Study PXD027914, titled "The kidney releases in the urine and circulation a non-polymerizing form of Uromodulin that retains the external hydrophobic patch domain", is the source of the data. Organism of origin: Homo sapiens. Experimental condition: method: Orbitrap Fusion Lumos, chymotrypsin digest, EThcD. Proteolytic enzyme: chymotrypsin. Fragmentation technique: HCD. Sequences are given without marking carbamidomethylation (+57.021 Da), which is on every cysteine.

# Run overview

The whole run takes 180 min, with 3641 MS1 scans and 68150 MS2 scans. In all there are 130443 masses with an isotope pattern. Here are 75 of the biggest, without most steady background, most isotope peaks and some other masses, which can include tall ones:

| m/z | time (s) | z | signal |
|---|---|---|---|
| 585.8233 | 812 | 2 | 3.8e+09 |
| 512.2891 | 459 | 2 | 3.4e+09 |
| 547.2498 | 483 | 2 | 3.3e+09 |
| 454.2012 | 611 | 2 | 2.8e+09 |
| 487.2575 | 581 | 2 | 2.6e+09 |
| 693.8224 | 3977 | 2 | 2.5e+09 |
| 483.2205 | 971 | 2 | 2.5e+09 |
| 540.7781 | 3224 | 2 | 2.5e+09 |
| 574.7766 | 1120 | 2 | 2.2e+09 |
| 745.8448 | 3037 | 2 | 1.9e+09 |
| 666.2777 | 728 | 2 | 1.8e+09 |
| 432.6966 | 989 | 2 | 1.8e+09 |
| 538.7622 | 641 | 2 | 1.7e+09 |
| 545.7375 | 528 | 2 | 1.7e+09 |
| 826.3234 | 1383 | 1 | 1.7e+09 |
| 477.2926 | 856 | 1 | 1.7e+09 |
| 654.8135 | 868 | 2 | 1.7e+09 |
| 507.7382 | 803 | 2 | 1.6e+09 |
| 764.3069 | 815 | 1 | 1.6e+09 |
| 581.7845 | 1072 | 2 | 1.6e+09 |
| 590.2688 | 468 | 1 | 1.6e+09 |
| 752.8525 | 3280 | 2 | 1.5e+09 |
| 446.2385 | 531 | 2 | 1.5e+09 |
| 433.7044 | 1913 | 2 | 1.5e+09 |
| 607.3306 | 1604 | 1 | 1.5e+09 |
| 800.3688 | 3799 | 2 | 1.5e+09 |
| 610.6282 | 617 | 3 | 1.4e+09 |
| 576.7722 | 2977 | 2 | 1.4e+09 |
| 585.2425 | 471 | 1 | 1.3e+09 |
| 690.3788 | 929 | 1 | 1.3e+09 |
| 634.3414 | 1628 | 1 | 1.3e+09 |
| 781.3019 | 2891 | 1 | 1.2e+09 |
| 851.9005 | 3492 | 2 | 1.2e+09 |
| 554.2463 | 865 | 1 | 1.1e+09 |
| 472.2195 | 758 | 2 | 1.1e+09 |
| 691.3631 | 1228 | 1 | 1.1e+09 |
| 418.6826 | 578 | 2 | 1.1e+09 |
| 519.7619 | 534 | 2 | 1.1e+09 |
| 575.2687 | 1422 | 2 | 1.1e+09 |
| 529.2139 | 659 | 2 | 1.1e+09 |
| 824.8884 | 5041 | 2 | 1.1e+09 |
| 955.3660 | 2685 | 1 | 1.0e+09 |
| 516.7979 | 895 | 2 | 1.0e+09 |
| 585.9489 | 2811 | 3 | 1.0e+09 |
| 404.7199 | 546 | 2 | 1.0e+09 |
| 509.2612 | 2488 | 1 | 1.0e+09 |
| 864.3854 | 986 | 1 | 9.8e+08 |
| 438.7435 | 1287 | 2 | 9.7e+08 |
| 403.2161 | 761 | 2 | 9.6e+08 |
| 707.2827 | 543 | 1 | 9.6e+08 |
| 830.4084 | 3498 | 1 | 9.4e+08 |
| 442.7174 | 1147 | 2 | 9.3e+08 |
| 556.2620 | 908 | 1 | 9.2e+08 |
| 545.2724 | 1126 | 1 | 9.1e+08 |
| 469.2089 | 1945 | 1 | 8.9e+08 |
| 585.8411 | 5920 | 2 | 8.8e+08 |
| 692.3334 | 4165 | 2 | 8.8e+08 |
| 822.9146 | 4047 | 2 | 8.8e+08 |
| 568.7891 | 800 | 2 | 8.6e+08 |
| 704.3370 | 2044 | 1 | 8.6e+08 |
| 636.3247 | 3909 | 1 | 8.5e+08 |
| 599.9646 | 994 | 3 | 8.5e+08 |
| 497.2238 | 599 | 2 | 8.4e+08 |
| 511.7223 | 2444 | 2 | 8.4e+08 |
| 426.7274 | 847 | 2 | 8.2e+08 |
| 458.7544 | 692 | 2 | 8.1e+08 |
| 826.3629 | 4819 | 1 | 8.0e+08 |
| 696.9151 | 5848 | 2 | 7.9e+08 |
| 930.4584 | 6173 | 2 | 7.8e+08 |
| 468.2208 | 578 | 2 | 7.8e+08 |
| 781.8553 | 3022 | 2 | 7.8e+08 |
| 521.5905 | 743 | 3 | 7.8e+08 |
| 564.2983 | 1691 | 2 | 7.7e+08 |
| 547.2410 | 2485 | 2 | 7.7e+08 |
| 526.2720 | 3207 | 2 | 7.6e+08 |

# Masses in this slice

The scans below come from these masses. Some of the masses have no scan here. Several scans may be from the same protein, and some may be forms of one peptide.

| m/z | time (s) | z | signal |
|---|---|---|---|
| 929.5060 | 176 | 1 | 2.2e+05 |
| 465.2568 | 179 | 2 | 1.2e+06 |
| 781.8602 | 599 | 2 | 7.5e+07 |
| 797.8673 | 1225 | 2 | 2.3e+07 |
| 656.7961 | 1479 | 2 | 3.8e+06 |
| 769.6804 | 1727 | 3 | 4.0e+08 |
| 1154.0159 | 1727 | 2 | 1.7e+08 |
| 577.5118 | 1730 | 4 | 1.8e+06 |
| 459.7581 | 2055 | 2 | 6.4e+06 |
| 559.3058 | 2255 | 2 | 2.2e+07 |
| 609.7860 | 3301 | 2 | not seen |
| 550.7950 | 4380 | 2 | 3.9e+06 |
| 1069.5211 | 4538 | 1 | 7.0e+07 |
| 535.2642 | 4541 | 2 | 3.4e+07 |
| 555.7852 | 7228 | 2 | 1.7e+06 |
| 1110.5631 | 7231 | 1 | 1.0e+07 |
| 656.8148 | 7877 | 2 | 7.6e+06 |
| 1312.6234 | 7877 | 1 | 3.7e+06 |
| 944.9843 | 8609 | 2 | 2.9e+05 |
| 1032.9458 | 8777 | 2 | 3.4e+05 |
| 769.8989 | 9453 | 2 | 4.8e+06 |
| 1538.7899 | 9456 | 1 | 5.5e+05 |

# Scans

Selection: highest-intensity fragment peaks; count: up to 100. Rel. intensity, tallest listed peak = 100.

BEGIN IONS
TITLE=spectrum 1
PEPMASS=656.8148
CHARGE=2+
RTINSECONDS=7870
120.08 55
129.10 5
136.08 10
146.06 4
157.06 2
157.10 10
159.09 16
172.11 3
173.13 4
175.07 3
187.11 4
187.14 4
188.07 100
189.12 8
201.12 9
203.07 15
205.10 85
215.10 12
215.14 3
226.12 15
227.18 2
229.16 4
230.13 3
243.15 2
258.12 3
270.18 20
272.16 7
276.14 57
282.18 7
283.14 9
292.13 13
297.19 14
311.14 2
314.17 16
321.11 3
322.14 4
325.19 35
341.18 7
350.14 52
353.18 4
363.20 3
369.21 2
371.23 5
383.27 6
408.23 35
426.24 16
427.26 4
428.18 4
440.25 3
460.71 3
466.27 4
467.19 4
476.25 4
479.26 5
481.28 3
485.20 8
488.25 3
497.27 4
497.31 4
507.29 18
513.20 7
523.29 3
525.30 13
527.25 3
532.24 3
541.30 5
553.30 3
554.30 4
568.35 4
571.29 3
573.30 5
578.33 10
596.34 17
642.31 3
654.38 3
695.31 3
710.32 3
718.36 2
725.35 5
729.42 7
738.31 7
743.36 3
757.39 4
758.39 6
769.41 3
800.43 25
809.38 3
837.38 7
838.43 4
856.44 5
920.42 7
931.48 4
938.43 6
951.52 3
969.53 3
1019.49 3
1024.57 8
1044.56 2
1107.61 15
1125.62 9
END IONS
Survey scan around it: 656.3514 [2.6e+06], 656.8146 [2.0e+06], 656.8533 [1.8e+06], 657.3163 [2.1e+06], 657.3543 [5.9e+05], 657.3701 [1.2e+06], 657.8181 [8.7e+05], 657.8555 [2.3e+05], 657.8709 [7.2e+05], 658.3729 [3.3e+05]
Annotation: 205.10 y1, 276.14 y2, 476.25 y4, 800.43 y8, 203.07 b2, 350.14 b3, 513.20 b4, 738.31 b7, 837.38 b8, 938.43 b9, 258.12 y2-H2O, 920.42 b9-H2O, 1019.49 b10-H2O, 175.07 a2, 322.14 a3, 485.20 a4, 710.32 a7, 809.38 a8, 226.12 PGA internal, 272.16 AVT internal, 325.19 PGAV internal, 371.23 AVTV internal, 426.24 PGAVT internal, 525.30 PGAVTV internal, 120.08 immonium F, 136.08 immonium Y, 159.09 immonium W
Ranked matches:
* SDFYPGAVTVAW (0.99)
Source protein: Immunoglobulin lambda-1 light chain (P0DOX8) (or a close relative)

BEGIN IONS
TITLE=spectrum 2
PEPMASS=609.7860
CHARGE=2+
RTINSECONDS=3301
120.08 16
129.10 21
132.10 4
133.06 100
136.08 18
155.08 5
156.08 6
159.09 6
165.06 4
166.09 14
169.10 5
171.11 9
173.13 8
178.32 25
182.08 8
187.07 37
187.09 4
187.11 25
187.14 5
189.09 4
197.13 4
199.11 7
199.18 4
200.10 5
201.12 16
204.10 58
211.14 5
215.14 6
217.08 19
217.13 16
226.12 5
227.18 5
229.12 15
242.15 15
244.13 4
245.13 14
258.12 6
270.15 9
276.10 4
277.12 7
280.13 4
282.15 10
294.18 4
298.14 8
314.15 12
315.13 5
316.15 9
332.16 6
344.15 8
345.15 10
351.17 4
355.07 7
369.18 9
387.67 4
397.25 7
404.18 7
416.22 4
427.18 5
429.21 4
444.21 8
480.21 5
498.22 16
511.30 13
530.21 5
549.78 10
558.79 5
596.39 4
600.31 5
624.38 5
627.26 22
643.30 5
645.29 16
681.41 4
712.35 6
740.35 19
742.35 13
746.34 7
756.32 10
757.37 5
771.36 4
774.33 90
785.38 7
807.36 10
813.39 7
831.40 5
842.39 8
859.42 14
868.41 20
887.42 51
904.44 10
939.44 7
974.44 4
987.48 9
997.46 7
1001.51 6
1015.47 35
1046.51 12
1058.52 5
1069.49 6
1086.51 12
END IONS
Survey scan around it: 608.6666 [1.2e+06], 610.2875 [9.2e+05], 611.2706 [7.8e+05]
Annotation: 133.06 y1, 204.10 y2, 332.16 y3, 974.44 y9, 245.13 b2, 429.21 b4, 645.29 b6, 774.33 b7, 887.42 b8, 1015.47 b9, 1086.51 b10, 187.07 y2-NH3, 314.15 y3-H2O, 315.13 y3-NH3, 756.32 b7-H2O, 997.46 b9-H2O, 1069.49 b10-NH3, 217.13 a2, 746.34 a7, 859.42 a8, 987.48 a9, 1058.52 a10, 189.09 SE-CO internal, 200.10 QA internal, 217.08 SE internal, 242.15 LQ internal, 282.15 PPS internal, 369.18 PPSS internal, 498.22 PPSSE internal, 530.21 PSSEE internal, 627.26 PPSSEE internal, 643.30 PSSEEL internal, 120.08 immonium F
Ranked matches:
* FPPSSEELQAN (0.99)
Source protein: Immunoglobulin lambda-1 light chain (P0DOX8) (or a close relative)

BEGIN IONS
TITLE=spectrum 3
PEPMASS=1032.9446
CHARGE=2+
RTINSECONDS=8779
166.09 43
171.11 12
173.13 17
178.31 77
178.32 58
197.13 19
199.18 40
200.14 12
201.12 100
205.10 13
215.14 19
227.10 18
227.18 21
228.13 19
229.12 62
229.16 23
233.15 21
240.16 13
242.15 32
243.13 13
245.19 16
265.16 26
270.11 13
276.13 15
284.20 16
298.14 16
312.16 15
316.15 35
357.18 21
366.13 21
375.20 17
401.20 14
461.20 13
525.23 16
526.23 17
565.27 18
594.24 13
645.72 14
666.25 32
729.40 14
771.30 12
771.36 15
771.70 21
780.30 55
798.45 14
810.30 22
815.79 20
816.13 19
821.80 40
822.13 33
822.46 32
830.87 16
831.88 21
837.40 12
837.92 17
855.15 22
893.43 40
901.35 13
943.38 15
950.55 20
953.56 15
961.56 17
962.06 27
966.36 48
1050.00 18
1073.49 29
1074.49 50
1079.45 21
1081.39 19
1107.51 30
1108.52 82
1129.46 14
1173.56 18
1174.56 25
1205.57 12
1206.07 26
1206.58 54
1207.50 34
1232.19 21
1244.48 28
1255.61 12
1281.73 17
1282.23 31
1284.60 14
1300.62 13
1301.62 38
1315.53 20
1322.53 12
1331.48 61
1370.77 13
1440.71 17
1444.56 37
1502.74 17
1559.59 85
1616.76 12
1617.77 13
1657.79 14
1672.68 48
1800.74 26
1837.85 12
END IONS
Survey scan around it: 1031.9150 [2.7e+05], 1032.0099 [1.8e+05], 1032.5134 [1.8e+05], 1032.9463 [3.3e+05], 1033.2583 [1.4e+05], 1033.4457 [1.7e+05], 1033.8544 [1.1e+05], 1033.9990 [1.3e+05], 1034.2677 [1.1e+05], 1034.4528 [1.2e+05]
Annotation: 166.09 y1, 265.16 y2, 229.12 b2, 316.15 b3, 594.24 b5, 943.38 b8, 1129.46 b9, 1244.48 b10, 1315.53 b11, 1444.56 b12, 1559.59 b13, 780.30 b13++, 1672.68 b14, 1800.74 b15, 375.20 y3-H2O, 298.14 b3-H2O, 461.20 b4-H2O, 771.30 b13-H2O++, 201.12 a2, 357.18 DLQ internal, 366.13 SYD internal
Ranked matches:
* DISYDPHDWDAEDLQVF (0.99)
Source protein: Alpha-mannosidase 2x (MAN2A2, P49641)

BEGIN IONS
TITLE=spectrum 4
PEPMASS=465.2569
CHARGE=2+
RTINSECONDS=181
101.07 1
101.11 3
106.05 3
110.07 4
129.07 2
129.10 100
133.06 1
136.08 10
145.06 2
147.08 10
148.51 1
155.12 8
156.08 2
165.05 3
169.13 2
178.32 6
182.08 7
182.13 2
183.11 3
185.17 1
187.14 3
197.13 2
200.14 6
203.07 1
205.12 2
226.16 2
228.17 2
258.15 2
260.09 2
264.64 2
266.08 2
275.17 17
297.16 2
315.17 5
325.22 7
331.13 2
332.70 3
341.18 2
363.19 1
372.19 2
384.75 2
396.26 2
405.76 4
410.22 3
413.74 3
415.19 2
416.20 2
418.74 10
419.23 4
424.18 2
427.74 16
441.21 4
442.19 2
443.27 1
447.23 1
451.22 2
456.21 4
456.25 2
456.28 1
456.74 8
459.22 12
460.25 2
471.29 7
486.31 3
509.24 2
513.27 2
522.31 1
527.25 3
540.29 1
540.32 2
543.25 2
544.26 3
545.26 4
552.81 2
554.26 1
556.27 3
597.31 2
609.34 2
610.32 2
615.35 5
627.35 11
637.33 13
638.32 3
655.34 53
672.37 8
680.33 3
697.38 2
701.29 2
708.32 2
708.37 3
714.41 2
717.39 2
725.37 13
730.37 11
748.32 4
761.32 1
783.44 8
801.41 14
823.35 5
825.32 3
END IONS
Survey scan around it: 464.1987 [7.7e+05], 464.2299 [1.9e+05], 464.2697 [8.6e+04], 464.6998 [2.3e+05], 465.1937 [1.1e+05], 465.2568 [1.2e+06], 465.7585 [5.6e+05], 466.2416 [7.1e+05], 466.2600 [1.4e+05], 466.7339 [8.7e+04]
Annotation: 147.08 y2, 275.17 y3, 471.29 y5, 615.35 y7, 730.37 y8, 801.41 y9, 200.14 b2, 315.17 b3, 372.19 b4, 459.22 b5, 556.27 b6, 655.34 b7, 783.44 b8, 427.74 b9++, 129.07 y2-H2O, 258.15 y3-NH3, 540.32 y6-H2O, 182.13 b2-H2O, 183.11 b2-NH3, 297.16 b3-H2O, 441.21 b5-H2O, 442.19 b5-NH3, 637.33 b7-H2O, 638.32 b7-NH3, 418.74 b9-H2O++, 419.23 b9-NH3++, 101.11 a1, 627.35 a7, 456.25 parent-H2O++, 456.74 parent-NH3++, 145.06 GS internal, 169.13 PV-CO internal, 197.13 PV internal, 228.17 VK internal, 260.09 DGS internal, 325.22 PVK internal, 331.13 ADGS internal, 341.18 GSPV internal, 396.26 PVKA internal
Ranked matches:
* KADGSPVKAG (0.99)
Source protein: Immunoglobulin lambda-1 light chain (P0DOX8) (or a close relative)

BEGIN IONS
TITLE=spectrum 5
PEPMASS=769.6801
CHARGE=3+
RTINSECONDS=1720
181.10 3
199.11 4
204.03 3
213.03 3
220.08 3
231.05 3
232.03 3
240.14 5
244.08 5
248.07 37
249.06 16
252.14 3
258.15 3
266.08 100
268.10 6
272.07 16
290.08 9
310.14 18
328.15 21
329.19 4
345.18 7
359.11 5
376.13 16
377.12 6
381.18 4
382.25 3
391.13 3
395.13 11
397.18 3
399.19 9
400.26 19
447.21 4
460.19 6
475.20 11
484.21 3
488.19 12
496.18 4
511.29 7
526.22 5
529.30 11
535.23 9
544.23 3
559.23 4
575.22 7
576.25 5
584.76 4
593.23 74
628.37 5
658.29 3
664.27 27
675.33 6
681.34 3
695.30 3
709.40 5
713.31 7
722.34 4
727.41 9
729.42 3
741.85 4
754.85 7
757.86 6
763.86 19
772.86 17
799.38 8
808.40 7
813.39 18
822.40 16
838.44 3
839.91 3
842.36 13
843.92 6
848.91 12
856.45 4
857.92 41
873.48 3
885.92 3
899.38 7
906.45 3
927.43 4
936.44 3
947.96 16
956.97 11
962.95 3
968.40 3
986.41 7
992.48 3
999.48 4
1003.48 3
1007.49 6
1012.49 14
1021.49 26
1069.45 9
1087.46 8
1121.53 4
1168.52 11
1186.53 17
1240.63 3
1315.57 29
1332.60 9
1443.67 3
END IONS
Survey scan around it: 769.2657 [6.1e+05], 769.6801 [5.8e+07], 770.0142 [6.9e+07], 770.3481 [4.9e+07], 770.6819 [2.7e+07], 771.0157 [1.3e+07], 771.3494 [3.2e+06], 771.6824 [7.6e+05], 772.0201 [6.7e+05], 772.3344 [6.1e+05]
Annotation: 266.08 y2, 395.13 y3, 496.18 y4, 593.23 y5, 664.27 y6, 992.48 y9, 1121.53 y10, 248.07 b2, 376.13 b3, 475.20 b4, 576.25 b5, 713.31 b6, 842.36 b7, 899.38 b8, 986.41 b9, 1087.46 b10, 544.23 b10++, 1186.53 b11, 1315.57 b12, 658.29 b12++, 1443.67 b13, 722.34 b13++, 772.86 b14++, 822.40 b15++, 857.92 b16++, 906.45 b17++, 956.97 b18++, 1021.49 b19++, 377.12 y3-H2O, 575.22 y5-H2O, 359.11 b3-NH3, 559.23 b5-NH3, 695.30 b6-H2O, 968.40 b9-H2O, 1069.45 b10-H2O, 535.23 b10-H2O++, 1168.52 b11-H2O, 584.76 b11-H2O++, 763.86 b14-H2O++, 813.39 b15-H2O++, 848.91 b16-H2O++, 947.96 b18-H2O++, 1012.49 b19-H2O++, 220.08 a2, 447.21 a4, 181.10 PT-H2O internal, 199.11 PT internal, 240.14 EK-H2O internal, 258.15 EK internal, 272.07 EC-H2O internal, 290.08 EC internal, 310.14 PTE-H2O internal, 328.15 PTE internal, 329.19 QVT internal, 345.18 GSTV internal, 391.13 TEC internal, 399.19 APTE internal, 400.26 KTVA internal, 488.19 PTEC internal
Ranked matches:
* SCQVTHEGSTVEKTVAPTECS (0.99)
Source protein: Immunoglobulin lambda-1 light chain (P0DOX8) (or a close relative)

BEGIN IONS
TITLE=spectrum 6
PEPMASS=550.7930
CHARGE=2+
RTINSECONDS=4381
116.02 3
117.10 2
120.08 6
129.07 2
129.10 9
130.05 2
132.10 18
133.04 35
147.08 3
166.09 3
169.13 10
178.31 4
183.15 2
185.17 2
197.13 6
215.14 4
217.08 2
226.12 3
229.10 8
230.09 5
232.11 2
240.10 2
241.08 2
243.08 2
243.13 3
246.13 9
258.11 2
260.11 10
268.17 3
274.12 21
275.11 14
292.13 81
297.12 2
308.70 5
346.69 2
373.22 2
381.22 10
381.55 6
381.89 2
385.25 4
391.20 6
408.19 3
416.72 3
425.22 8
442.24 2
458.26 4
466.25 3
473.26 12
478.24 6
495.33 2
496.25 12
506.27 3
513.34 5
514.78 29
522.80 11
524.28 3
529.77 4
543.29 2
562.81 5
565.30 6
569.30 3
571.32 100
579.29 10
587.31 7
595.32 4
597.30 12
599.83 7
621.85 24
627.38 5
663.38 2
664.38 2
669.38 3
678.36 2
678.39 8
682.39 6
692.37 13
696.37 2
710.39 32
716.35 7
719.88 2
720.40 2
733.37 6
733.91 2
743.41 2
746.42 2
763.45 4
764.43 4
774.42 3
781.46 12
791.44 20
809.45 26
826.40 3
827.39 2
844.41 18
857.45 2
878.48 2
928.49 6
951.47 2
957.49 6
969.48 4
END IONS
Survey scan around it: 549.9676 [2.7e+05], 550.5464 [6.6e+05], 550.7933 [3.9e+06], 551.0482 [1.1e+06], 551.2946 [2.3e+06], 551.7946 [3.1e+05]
Annotation: 132.10 y1, 292.13 y2, 391.20 y3, 297.12 b3, 425.22 b4, 496.25 b5, 597.30 b6, 710.39 b7, 809.45 b8, 969.48 b9, 274.12 y2-H2O, 408.19 b4-NH3, 478.24 b5-H2O, 579.29 b6-H2O, 692.37 b7-H2O, 346.69 b7-H2O++, 791.44 b8-H2O, 951.47 b9-H2O, 682.39 a7, 781.46 a8, 385.25 ATLV internal, 133.04 immonium C(cam)
Ranked matches:
* [Gln->pyro-Glu]-QANKATLVCL (0.99)
Source protein: Immunoglobulin lambda-1 light chain (P0DOX8) (or a close relative)
Probably co-isolated: KSELEEQLTPVAEETRARL, 4+, precursor 550.55. Ions: 458.26 b4, 587.31 b5, 716.35 b6, 844.41 b7, 957.49 b8

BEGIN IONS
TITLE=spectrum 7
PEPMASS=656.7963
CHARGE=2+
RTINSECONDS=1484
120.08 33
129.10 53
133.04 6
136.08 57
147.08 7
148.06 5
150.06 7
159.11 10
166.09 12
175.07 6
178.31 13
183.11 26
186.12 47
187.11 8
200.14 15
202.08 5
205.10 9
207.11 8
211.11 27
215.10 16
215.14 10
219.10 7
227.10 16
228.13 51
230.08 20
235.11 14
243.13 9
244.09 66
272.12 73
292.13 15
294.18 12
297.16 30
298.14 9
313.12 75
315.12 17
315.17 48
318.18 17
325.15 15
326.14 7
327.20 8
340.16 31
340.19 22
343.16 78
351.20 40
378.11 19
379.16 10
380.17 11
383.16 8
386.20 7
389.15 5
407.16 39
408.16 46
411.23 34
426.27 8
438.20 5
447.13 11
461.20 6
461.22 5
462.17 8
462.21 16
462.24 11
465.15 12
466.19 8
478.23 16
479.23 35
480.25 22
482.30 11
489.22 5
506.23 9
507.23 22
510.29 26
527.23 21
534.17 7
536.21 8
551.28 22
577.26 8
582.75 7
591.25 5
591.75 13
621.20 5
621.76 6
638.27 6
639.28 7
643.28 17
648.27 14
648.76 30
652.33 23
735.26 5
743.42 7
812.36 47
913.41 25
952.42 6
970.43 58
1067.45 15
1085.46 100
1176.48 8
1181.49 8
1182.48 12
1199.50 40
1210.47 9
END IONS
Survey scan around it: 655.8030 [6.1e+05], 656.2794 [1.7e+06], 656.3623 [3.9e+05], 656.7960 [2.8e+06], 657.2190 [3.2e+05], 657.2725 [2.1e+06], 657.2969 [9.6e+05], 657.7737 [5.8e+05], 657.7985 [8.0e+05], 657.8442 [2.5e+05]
Annotation: 166.09 y1, 294.18 y2, 351.20 y3, 480.25 y4, 551.28 y5, 652.33 y6, 812.36 y7, 913.41 y8, 970.43 y9, 1085.46 y10, 1199.50 y11, 228.13 b2, 343.16 b3, 462.24 y4-H2O, 952.42 y9-H2O, 1067.45 y10-H2O, 1181.49 y11-H2O, 1182.48 y11-NH3, 591.25 y11-H2O++, 211.11 b2-NH3, 325.15 b3-H2O, 326.14 b3-NH3, 383.16 b4-NH3, 200.14 a2, 315.17 a3, 386.20 AEGK internal, 462.17 CTAE internal, 120.08 immonium F, 133.04 immonium C(cam)
Ranked matches:
* LNN[Deamidated]GTCTAEGKF (0.99)
Source protein: Complement factor I (CFI, P05156)

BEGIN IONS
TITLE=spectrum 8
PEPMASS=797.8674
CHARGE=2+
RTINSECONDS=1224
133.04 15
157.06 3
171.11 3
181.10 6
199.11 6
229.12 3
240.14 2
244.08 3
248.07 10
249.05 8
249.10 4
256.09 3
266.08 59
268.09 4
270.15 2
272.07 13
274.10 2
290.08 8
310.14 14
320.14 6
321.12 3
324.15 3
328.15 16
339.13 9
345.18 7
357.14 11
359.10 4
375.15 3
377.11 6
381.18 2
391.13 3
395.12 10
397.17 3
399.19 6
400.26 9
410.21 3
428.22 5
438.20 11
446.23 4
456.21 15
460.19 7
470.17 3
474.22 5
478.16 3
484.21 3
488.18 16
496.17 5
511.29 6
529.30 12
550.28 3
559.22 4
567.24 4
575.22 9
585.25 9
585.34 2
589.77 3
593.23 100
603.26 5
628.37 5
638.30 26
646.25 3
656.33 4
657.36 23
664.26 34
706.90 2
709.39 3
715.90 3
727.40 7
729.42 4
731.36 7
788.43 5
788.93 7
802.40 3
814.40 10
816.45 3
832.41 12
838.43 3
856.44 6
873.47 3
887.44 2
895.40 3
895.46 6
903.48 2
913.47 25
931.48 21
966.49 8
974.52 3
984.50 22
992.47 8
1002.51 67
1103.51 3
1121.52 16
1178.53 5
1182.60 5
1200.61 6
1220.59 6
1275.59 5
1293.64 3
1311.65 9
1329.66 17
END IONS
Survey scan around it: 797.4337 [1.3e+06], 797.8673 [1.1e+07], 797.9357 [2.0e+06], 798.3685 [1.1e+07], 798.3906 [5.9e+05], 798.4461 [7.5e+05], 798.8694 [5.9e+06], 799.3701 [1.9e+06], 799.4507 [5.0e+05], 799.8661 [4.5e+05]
Against scan 5, this peptide measures about 712.30 Da lighter. Shared peaks include scan 5's y2, y3, y4, y5, y6, y9 and y10. Shifted by that mass: that scan's b11 to 474.22 (b5 here), b12 to 603.26 (b6 here), b13 to 731.36 (b7 here).
Annotation: 266.08 y2, 395.12 y3, 496.17 y4, 593.23 y5, 664.26 y6, 992.47 y9, 1121.52 y10, 1220.59 y11, 274.10 b3, 375.15 b4, 474.22 b5, 603.26 b6, 731.36 b7, 832.41 b8, 931.48 b9, 1002.51 b10, 1200.61 b12, 1329.66 b13, 248.07 y2-H2O, 377.11 y3-H2O, 478.16 y4-H2O, 575.22 y5-H2O, 646.25 y6-H2O, 1103.51 y10-H2O, 256.09 b3-H2O, 357.14 b4-H2O, 456.21 b5-H2O, 585.25 b6-H2O, 814.40 b8-H2O, 913.47 b9-H2O, 984.50 b10-H2O, 1182.60 b12-H2O, 1311.65 b13-H2O, 656.33 b13-H2O++, 446.23 a5, 903.48 a9, 974.52 a10, 171.11 VA internal, 181.10 PT-H2O internal, 199.11 PT internal, 229.12 VE internal, 270.15 APT internal, 272.07 EC-H2O internal, 290.08 EC internal, 310.14 PTE-H2O internal, 328.15 PTE internal, 345.18 GSTV internal, 391.13 TEC internal, 399.19 APTE internal, 400.26 KTVA internal, 488.18 PTEC internal, 133.04 immonium C(cam)
Ranked matches:
* EGSTVEKTVAPTECS (0.99)
Source protein: Immunoglobulin lambda-1 light chain (P0DOX8) (or a close relative)

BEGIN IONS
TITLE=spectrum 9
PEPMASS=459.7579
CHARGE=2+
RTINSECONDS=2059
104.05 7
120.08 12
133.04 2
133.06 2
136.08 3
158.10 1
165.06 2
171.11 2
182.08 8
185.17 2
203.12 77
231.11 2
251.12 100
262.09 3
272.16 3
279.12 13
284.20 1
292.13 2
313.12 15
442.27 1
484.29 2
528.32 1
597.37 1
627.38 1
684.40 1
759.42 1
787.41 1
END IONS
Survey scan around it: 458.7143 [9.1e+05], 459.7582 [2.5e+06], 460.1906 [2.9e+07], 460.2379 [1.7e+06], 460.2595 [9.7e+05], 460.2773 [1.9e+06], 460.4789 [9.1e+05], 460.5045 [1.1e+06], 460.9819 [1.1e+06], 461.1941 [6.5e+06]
Relative to scan 6, this peptide measures about 182.07 Da lighter. The peaks in common include scan 6's y2. Moved by the same mass: scan 6's b7 to 528.32 (b5 here), b8 to 627.38 (b6 here), b9 to 787.41 (b7 here).
Annotation: 292.13 y2, 528.32 b5, 627.38 b6, 787.41 b7, 759.42 a7, 133.04 immonium C(cam)
Ranked matches:
* NKATLVCL (0.55)
* none of these (0.45)
Source protein: Immunoglobulin lambda-1 light chain (P0DOX8) (or a close relative), if the peptide is right

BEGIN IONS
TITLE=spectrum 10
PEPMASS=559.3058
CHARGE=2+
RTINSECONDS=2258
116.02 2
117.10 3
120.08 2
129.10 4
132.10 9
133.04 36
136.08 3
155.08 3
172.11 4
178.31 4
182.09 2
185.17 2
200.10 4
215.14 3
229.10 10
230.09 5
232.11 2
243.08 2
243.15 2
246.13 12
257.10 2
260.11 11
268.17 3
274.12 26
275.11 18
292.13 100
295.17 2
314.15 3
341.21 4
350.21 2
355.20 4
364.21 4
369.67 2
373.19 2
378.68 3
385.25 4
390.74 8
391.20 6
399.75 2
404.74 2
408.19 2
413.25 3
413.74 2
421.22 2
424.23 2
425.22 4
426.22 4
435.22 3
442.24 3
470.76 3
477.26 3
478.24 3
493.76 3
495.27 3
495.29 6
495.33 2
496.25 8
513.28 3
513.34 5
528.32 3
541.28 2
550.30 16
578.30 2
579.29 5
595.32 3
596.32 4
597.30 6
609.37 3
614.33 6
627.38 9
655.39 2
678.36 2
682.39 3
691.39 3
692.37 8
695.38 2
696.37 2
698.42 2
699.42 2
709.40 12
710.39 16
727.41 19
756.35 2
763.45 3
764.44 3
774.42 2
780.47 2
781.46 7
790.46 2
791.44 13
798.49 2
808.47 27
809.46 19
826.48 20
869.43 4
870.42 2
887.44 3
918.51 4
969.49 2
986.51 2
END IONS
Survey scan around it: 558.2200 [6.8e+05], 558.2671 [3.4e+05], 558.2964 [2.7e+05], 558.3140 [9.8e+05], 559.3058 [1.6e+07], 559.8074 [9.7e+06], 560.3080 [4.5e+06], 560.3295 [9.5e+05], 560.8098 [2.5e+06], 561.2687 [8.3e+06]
Relative to scan 6, this peptide measures about 17.03 Da heavier. Recurring here: that scan's y1, y2 and y3. Moved by the same mass: scan 6's b3 to 314.15, b4 to 442.24, b5 to 513.28, b6 to 614.33, b7 to 727.41.
Annotation: 132.10 y1, 292.13 y2, 391.20 y3, 918.51 y8, 200.10 b2, 314.15 b3, 442.24 b4, 513.28 b5, 614.33 b6, 727.41 b7, 364.21 b7++, 826.48 b8, 413.74 b8++, 986.51 b9, 493.76 b9++, 274.12 y2-H2O, 373.19 y3-H2O, 182.09 b2-H2O, 424.23 b4-H2O, 425.22 b4-NH3, 496.25 b5-NH3, 596.32 b6-H2O, 597.30 b6-NH3, 709.40 b7-H2O, 710.39 b7-NH3, 355.20 b7-H2O++, 808.47 b8-H2O, 809.46 b8-NH3, 404.74 b8-H2O++, 969.49 b9-NH3, 172.11 a2, 699.42 a7, 798.49 a8, 550.30 parent-H2O++, 215.14 TL internal, 232.11 VC-CO internal, 243.15 NK internal, 260.11 VC internal, 385.25 ATLV internal, 133.04 immonium C(cam)
Ranked matches:
* QANKATLVCL (0.99)
Source protein: Immunoglobulin lambda-1 light chain (P0DOX8) (or a close relative)

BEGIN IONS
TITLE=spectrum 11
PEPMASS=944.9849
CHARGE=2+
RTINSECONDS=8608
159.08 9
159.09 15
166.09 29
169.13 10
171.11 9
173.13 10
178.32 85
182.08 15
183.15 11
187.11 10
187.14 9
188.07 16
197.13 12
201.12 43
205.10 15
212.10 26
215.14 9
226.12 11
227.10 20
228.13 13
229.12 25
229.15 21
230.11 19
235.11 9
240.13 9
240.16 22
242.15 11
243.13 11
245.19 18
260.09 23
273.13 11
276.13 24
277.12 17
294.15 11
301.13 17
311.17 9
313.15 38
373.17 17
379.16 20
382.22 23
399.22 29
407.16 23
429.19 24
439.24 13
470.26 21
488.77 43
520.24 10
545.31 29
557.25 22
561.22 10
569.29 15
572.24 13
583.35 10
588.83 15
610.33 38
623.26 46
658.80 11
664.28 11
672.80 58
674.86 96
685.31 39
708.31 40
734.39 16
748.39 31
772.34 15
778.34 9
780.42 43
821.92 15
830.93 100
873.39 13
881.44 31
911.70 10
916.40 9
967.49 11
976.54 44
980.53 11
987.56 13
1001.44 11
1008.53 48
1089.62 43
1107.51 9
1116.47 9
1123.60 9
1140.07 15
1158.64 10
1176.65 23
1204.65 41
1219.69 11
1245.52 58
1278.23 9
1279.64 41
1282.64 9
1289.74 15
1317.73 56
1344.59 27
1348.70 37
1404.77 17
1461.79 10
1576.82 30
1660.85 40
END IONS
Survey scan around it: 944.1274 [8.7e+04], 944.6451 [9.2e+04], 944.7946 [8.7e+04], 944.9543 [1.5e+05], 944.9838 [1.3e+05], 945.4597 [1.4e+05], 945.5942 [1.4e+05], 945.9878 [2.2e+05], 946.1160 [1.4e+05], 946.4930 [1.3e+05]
Annotation: 166.09 y1, 313.15 y2, 572.24 y5, 881.44 y8, 1279.64 y12, 1660.85 y16, 830.93 y16++, 229.12 b2, 610.33 b6, 1008.53 b10, 1204.65 b12, 1317.73 b13, 1404.77 b14, 1461.79 b15, 1576.82 b16, 821.92 y16-H2O++, 201.12 a2, 980.53 a10, 1176.65 a12, 1289.74 a13, 226.12 PGA internal, 260.09 SGD internal, 373.17 LSGD internal, 382.22 PGAR internal, 407.16 SGDF internal, 569.29 PVLSGD internal
Ranked matches:
* VEPGARPPGFPVLSGDFF (0.99)
Source protein: Alpha-mannosidase 2x (MAN2A2, P49641)

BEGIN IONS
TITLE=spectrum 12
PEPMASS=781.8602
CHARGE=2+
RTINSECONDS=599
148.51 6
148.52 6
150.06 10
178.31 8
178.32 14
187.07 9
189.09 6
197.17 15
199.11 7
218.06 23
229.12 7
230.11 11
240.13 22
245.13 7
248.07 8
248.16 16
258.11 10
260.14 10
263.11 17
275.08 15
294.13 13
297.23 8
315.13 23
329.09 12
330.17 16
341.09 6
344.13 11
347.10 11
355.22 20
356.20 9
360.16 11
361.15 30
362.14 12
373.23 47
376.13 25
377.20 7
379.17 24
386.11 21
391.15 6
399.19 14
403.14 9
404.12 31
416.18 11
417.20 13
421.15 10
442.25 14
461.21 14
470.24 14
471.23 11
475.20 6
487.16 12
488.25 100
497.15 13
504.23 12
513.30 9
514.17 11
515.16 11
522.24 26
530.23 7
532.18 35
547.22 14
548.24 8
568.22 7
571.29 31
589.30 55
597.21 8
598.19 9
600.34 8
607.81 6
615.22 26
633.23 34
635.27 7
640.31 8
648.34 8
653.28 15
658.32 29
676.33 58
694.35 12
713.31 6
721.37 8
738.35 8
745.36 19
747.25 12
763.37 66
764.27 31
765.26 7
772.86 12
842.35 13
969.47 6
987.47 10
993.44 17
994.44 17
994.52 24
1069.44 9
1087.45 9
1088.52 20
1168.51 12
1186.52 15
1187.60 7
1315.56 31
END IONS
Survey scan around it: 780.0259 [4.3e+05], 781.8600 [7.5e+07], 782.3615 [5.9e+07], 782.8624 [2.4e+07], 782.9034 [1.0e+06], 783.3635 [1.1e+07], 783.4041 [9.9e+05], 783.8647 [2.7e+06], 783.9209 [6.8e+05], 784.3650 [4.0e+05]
Against scan 5, this peptide measures about 744.31 Da lighter. Recurring here: that scan's b2, b3, b4, b6, b7, b10, b11 and b12.
Annotation: 248.16 y2, 377.20 y3, 721.37 y7, 987.47 y9, 1088.52 y10, 1187.60 y11, 658.32 y12++, 738.35 y13++, 248.07 b2, 376.13 b3, 475.20 b4, 713.31 b6, 842.35 b7, 1087.45 b10, 1186.52 b11, 1315.56 b12, 417.20 y8-NH3++, 969.47 y9-H2O, 1069.44 b10-H2O, 1168.51 b11-H2O, 772.86 parent-H2O++
Ranked matches:
* SCQVTHEGSTVEKT (0.99)
Source protein: Immunoglobulin lambda-1 light chain (P0DOX8) (or a close relative)

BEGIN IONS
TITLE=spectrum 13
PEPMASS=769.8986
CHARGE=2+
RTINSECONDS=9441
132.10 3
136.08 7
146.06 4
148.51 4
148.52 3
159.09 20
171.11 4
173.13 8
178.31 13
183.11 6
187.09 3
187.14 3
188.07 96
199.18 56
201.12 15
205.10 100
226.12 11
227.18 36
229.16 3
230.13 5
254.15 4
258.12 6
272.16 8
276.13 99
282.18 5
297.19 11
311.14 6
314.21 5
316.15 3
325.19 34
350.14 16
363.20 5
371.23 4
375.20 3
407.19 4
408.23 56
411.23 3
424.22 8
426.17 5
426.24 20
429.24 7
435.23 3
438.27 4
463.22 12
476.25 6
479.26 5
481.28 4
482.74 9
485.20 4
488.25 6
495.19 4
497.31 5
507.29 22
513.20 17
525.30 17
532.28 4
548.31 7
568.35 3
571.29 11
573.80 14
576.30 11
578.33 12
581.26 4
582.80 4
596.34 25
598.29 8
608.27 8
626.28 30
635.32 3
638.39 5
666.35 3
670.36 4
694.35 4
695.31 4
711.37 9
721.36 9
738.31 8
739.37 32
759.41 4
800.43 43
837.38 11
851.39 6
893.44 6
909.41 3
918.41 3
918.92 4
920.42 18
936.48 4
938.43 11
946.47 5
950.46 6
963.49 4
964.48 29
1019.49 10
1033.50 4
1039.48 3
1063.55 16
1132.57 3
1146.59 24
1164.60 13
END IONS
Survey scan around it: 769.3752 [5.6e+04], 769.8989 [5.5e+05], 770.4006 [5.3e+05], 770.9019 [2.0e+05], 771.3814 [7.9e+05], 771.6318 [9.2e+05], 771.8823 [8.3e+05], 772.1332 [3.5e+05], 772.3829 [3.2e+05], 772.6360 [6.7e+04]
Against scan 1, the neutral mass is about 226.17 Da heavier. The peaks in common include that scan's y1, y2, y4 and y8. Moved by the same mass: scan 1's b2 to 429.24 (b4 here), b3 to 576.30 (b5 here), b4 to 739.37 (b6 here), b7 to 964.48 (b9 here), b8 to 1063.55 (b10 here).
Annotation: 205.10 y1, 276.13 y2, 375.20 y3, 476.25 y4, 800.43 y8, 963.49 y9, 227.18 b2, 314.21 b3, 429.24 b4, 576.30 b5, 739.37 b6, 893.44 b8, 964.48 b9, 1063.55 b10, 1164.60 b11, 187.09 y1-H2O, 258.12 y2-H2O, 411.23 b4-H2O, 721.36 b6-H2O, 946.47 b9-H2O, 1146.59 b11-H2O, 199.18 a2, 548.31 a5, 711.37 a6, 936.48 a9, 171.11 AV internal, 173.13 IS-CO internal, 183.11 IS-H2O internal, 201.12 IS internal, 226.12 PGA internal, 254.15 AVT-H2O internal, 272.16 AVT internal, 311.14 FY internal, 316.15 ISD internal, 325.19 PGAV internal, 350.14 SDF internal, 371.23 AVTV internal, 426.17 DFY internal, 426.24 PGAVT internal, 463.22 ISDF internal, 513.20 SDFY internal, 525.30 PGAVTV internal, 136.08 immonium Y, 159.09 immonium W
Ranked matches:
* LISDFYPGAVTVAW (0.99)
Source protein: Immunoglobulin lambda-1 light chain (P0DOX8) (or a close relative)

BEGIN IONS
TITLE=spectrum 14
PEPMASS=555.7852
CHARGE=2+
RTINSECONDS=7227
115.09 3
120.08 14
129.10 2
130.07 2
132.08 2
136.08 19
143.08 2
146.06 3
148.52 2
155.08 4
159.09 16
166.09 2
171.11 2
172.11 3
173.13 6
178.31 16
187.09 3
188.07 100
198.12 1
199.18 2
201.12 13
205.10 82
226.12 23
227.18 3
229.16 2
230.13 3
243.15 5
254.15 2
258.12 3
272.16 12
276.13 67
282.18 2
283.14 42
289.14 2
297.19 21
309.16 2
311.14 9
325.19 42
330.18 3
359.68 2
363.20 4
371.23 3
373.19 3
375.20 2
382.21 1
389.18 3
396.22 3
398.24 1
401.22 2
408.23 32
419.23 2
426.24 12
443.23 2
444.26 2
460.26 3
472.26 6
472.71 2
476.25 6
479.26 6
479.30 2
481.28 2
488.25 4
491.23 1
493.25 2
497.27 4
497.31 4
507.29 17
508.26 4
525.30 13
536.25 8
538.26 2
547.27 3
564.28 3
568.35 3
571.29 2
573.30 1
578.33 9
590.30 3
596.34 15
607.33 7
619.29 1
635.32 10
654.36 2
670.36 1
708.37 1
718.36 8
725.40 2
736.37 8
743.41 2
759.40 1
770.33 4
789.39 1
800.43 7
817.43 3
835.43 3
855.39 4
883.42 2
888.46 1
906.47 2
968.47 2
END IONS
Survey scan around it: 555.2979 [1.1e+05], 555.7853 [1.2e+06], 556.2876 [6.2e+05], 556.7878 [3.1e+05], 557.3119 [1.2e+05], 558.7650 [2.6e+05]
Relative to scan 1, the neutral mass is about 202.06 Da lighter. Shared peaks include that scan's y1, y2, y4 and y8. Moved by the same mass: that scan's b4 to 311.14 (b2 here), b7 to 536.25 (b5 here), b8 to 635.32 (b6 here), b9 to 736.37 (b7 here).
Annotation: 205.10 y1, 276.13 y2, 375.20 y3, 476.25 y4, 800.43 y8, 311.14 b2, 536.25 b5, 635.32 b6, 736.37 b7, 835.43 b8, 906.47 b9, 187.09 y1-H2O, 258.12 y2-H2O, 718.36 b7-H2O, 817.43 b8-H2O, 888.46 b9-H2O, 283.14 a2, 508.26 a5, 607.33 a6, 708.37 a7, 547.27 parent-NH3++, 226.12 PGA internal, 254.15 AVT-H2O internal, 272.16 AVT internal, 325.19 PGAV internal, 371.23 AVTV internal, 389.18 YPGA internal, 426.24 PGAVT internal, 525.30 PGAVTV internal, 120.08 immonium F, 136.08 immonium Y, 159.09 immonium W
Ranked matches:
* FYPGAVTVAW (0.99)
Source protein: Immunoglobulin lambda-1 light chain (P0DOX8) (or a close relative)

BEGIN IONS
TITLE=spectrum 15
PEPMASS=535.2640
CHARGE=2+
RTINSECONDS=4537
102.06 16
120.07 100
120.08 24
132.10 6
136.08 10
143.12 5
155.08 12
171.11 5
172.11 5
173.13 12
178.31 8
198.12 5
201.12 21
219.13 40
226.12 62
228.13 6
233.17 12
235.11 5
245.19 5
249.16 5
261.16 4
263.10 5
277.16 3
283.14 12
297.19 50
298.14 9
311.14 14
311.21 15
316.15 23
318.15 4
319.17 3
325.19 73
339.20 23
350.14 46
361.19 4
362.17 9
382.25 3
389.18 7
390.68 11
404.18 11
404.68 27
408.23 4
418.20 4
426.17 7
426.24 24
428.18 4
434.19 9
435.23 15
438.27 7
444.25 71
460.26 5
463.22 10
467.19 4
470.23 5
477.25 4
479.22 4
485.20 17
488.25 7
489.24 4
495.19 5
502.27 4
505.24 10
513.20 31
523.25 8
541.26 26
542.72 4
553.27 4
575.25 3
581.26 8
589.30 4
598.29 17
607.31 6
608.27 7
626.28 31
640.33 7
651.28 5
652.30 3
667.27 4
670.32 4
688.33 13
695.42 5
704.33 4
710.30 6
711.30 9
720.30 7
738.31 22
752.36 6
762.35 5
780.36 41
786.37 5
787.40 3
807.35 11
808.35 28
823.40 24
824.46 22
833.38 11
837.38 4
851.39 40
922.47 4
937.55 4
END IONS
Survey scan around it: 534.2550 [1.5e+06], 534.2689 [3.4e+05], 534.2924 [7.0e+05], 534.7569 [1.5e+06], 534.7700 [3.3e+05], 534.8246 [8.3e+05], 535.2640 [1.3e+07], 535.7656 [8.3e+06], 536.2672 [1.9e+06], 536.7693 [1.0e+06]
Annotation: 120.07 y1, 219.13 y2, 444.25 y5, 607.31 y6, 201.12 b2, 316.15 b3, 463.22 b4, 626.28 b5, 780.36 b7, 851.39 b8, 102.06 y1-H2O, 426.24 y5-H2O, 589.30 y6-H2O, 298.14 b3-H2O, 608.27 b5-H2O, 762.35 b7-H2O, 833.38 b8-H2O, 173.13 a2, 435.23 a4, 598.29 a5, 752.36 a7, 823.40 a8, 226.12 PGA internal, 228.13 GAV internal, 318.15 YPG internal, 325.19 PGAV internal, 350.14 SDF internal, 389.18 YPGA internal, 426.17 DFY internal, 513.20 SDFY internal, 120.08 immonium F, 136.08 immonium Y
Ranked matches:
* ISDFYPGAVT (0.99)
Source protein: Immunoglobulin lambda-1 light chain (P0DOX8) (or a close relative)

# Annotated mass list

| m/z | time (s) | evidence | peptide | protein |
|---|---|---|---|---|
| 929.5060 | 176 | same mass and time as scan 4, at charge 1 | KADGSPVKAG | Immunoglobulin lambda-1 light chain (P0DOX8) (or a close relative) |
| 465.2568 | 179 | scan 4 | KADGSPVKAG | Immunoglobulin lambda-1 light chain (P0DOX8) (or a close relative) |
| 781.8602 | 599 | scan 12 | SCQVTHEGSTVEKT | Immunoglobulin lambda-1 light chain (P0DOX8) (or a close relative) |
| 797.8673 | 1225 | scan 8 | EGSTVEKTVAPTECS | Immunoglobulin lambda-1 light chain (P0DOX8) (or a close relative) |
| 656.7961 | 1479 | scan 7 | LNN[Deamidated]GTCTAEGKF | CFI |
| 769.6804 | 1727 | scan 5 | SCQVTHEGSTVEKTVAPTECS | Immunoglobulin lambda-1 light chain (P0DOX8) (or a close relative) |
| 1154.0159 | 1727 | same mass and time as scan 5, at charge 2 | SCQVTHEGSTVEKTVAPTECS | Immunoglobulin lambda-1 light chain (P0DOX8) (or a close relative) |
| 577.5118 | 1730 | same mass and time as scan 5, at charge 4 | SCQVTHEGSTVEKTVAPTECS | Immunoglobulin lambda-1 light chain (P0DOX8) (or a close relative) |
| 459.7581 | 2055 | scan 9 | NKATLVCL (uncertain) | Immunoglobulin lambda-1 light chain (P0DOX8) (or a close relative), if the peptide is right |
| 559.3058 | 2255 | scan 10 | QANKATLVCL | Immunoglobulin lambda-1 light chain (P0DOX8) (or a close relative) |
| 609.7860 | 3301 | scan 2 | FPPSSEELQAN | Immunoglobulin lambda-1 light chain (P0DOX8) (or a close relative) |
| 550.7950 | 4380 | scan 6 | [Gln->pyro-Glu]-QANKATLVCL | Immunoglobulin lambda-1 light chain (P0DOX8) (or a close relative) |
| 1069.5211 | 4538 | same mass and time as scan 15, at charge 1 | ISDFYPGAVT | Immunoglobulin lambda-1 light chain (P0DOX8) (or a close relative) |
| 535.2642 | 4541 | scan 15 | ISDFYPGAVT | Immunoglobulin lambda-1 light chain (P0DOX8) (or a close relative) |
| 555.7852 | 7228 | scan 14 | FYPGAVTVAW | Immunoglobulin lambda-1 light chain (P0DOX8) (or a close relative) |
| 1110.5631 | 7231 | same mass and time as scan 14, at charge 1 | FYPGAVTVAW | Immunoglobulin lambda-1 light chain (P0DOX8) (or a close relative) |
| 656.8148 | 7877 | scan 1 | SDFYPGAVTVAW | Immunoglobulin lambda-1 light chain (P0DOX8) (or a close relative) |
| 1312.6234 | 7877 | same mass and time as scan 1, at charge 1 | SDFYPGAVTVAW | Immunoglobulin lambda-1 light chain (P0DOX8) (or a close relative) |
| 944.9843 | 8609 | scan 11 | VEPGARPPGFPVLSGDFF | MAN2A2 |
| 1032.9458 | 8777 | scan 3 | DISYDPHDWDAEDLQVF | MAN2A2 |
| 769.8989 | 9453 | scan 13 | LISDFYPGAVTVAW | Immunoglobulin lambda-1 light chain (P0DOX8) (or a close relative) |
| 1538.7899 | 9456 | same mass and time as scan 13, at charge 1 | LISDFYPGAVTVAW | Immunoglobulin lambda-1 light chain (P0DOX8) (or a close relative) |

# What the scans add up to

- Scans 1, 2, 4, 5, 6, 8, 10, 12, 13, 14 and 15: 10 peptides of Immunoglobulin lambda-1 light chain (P0DOX8). These scans cover residues 122-162 and 196-216 of its 216 residues. Each could also come from a close relative. Scan 9 may belong here too.
- Scans 3 and 11: 2 peptides of Alpha-mannosidase 2x (MAN2A2, P49641). These scans cover residues 153-169 and 477-494 of its 1150 residues.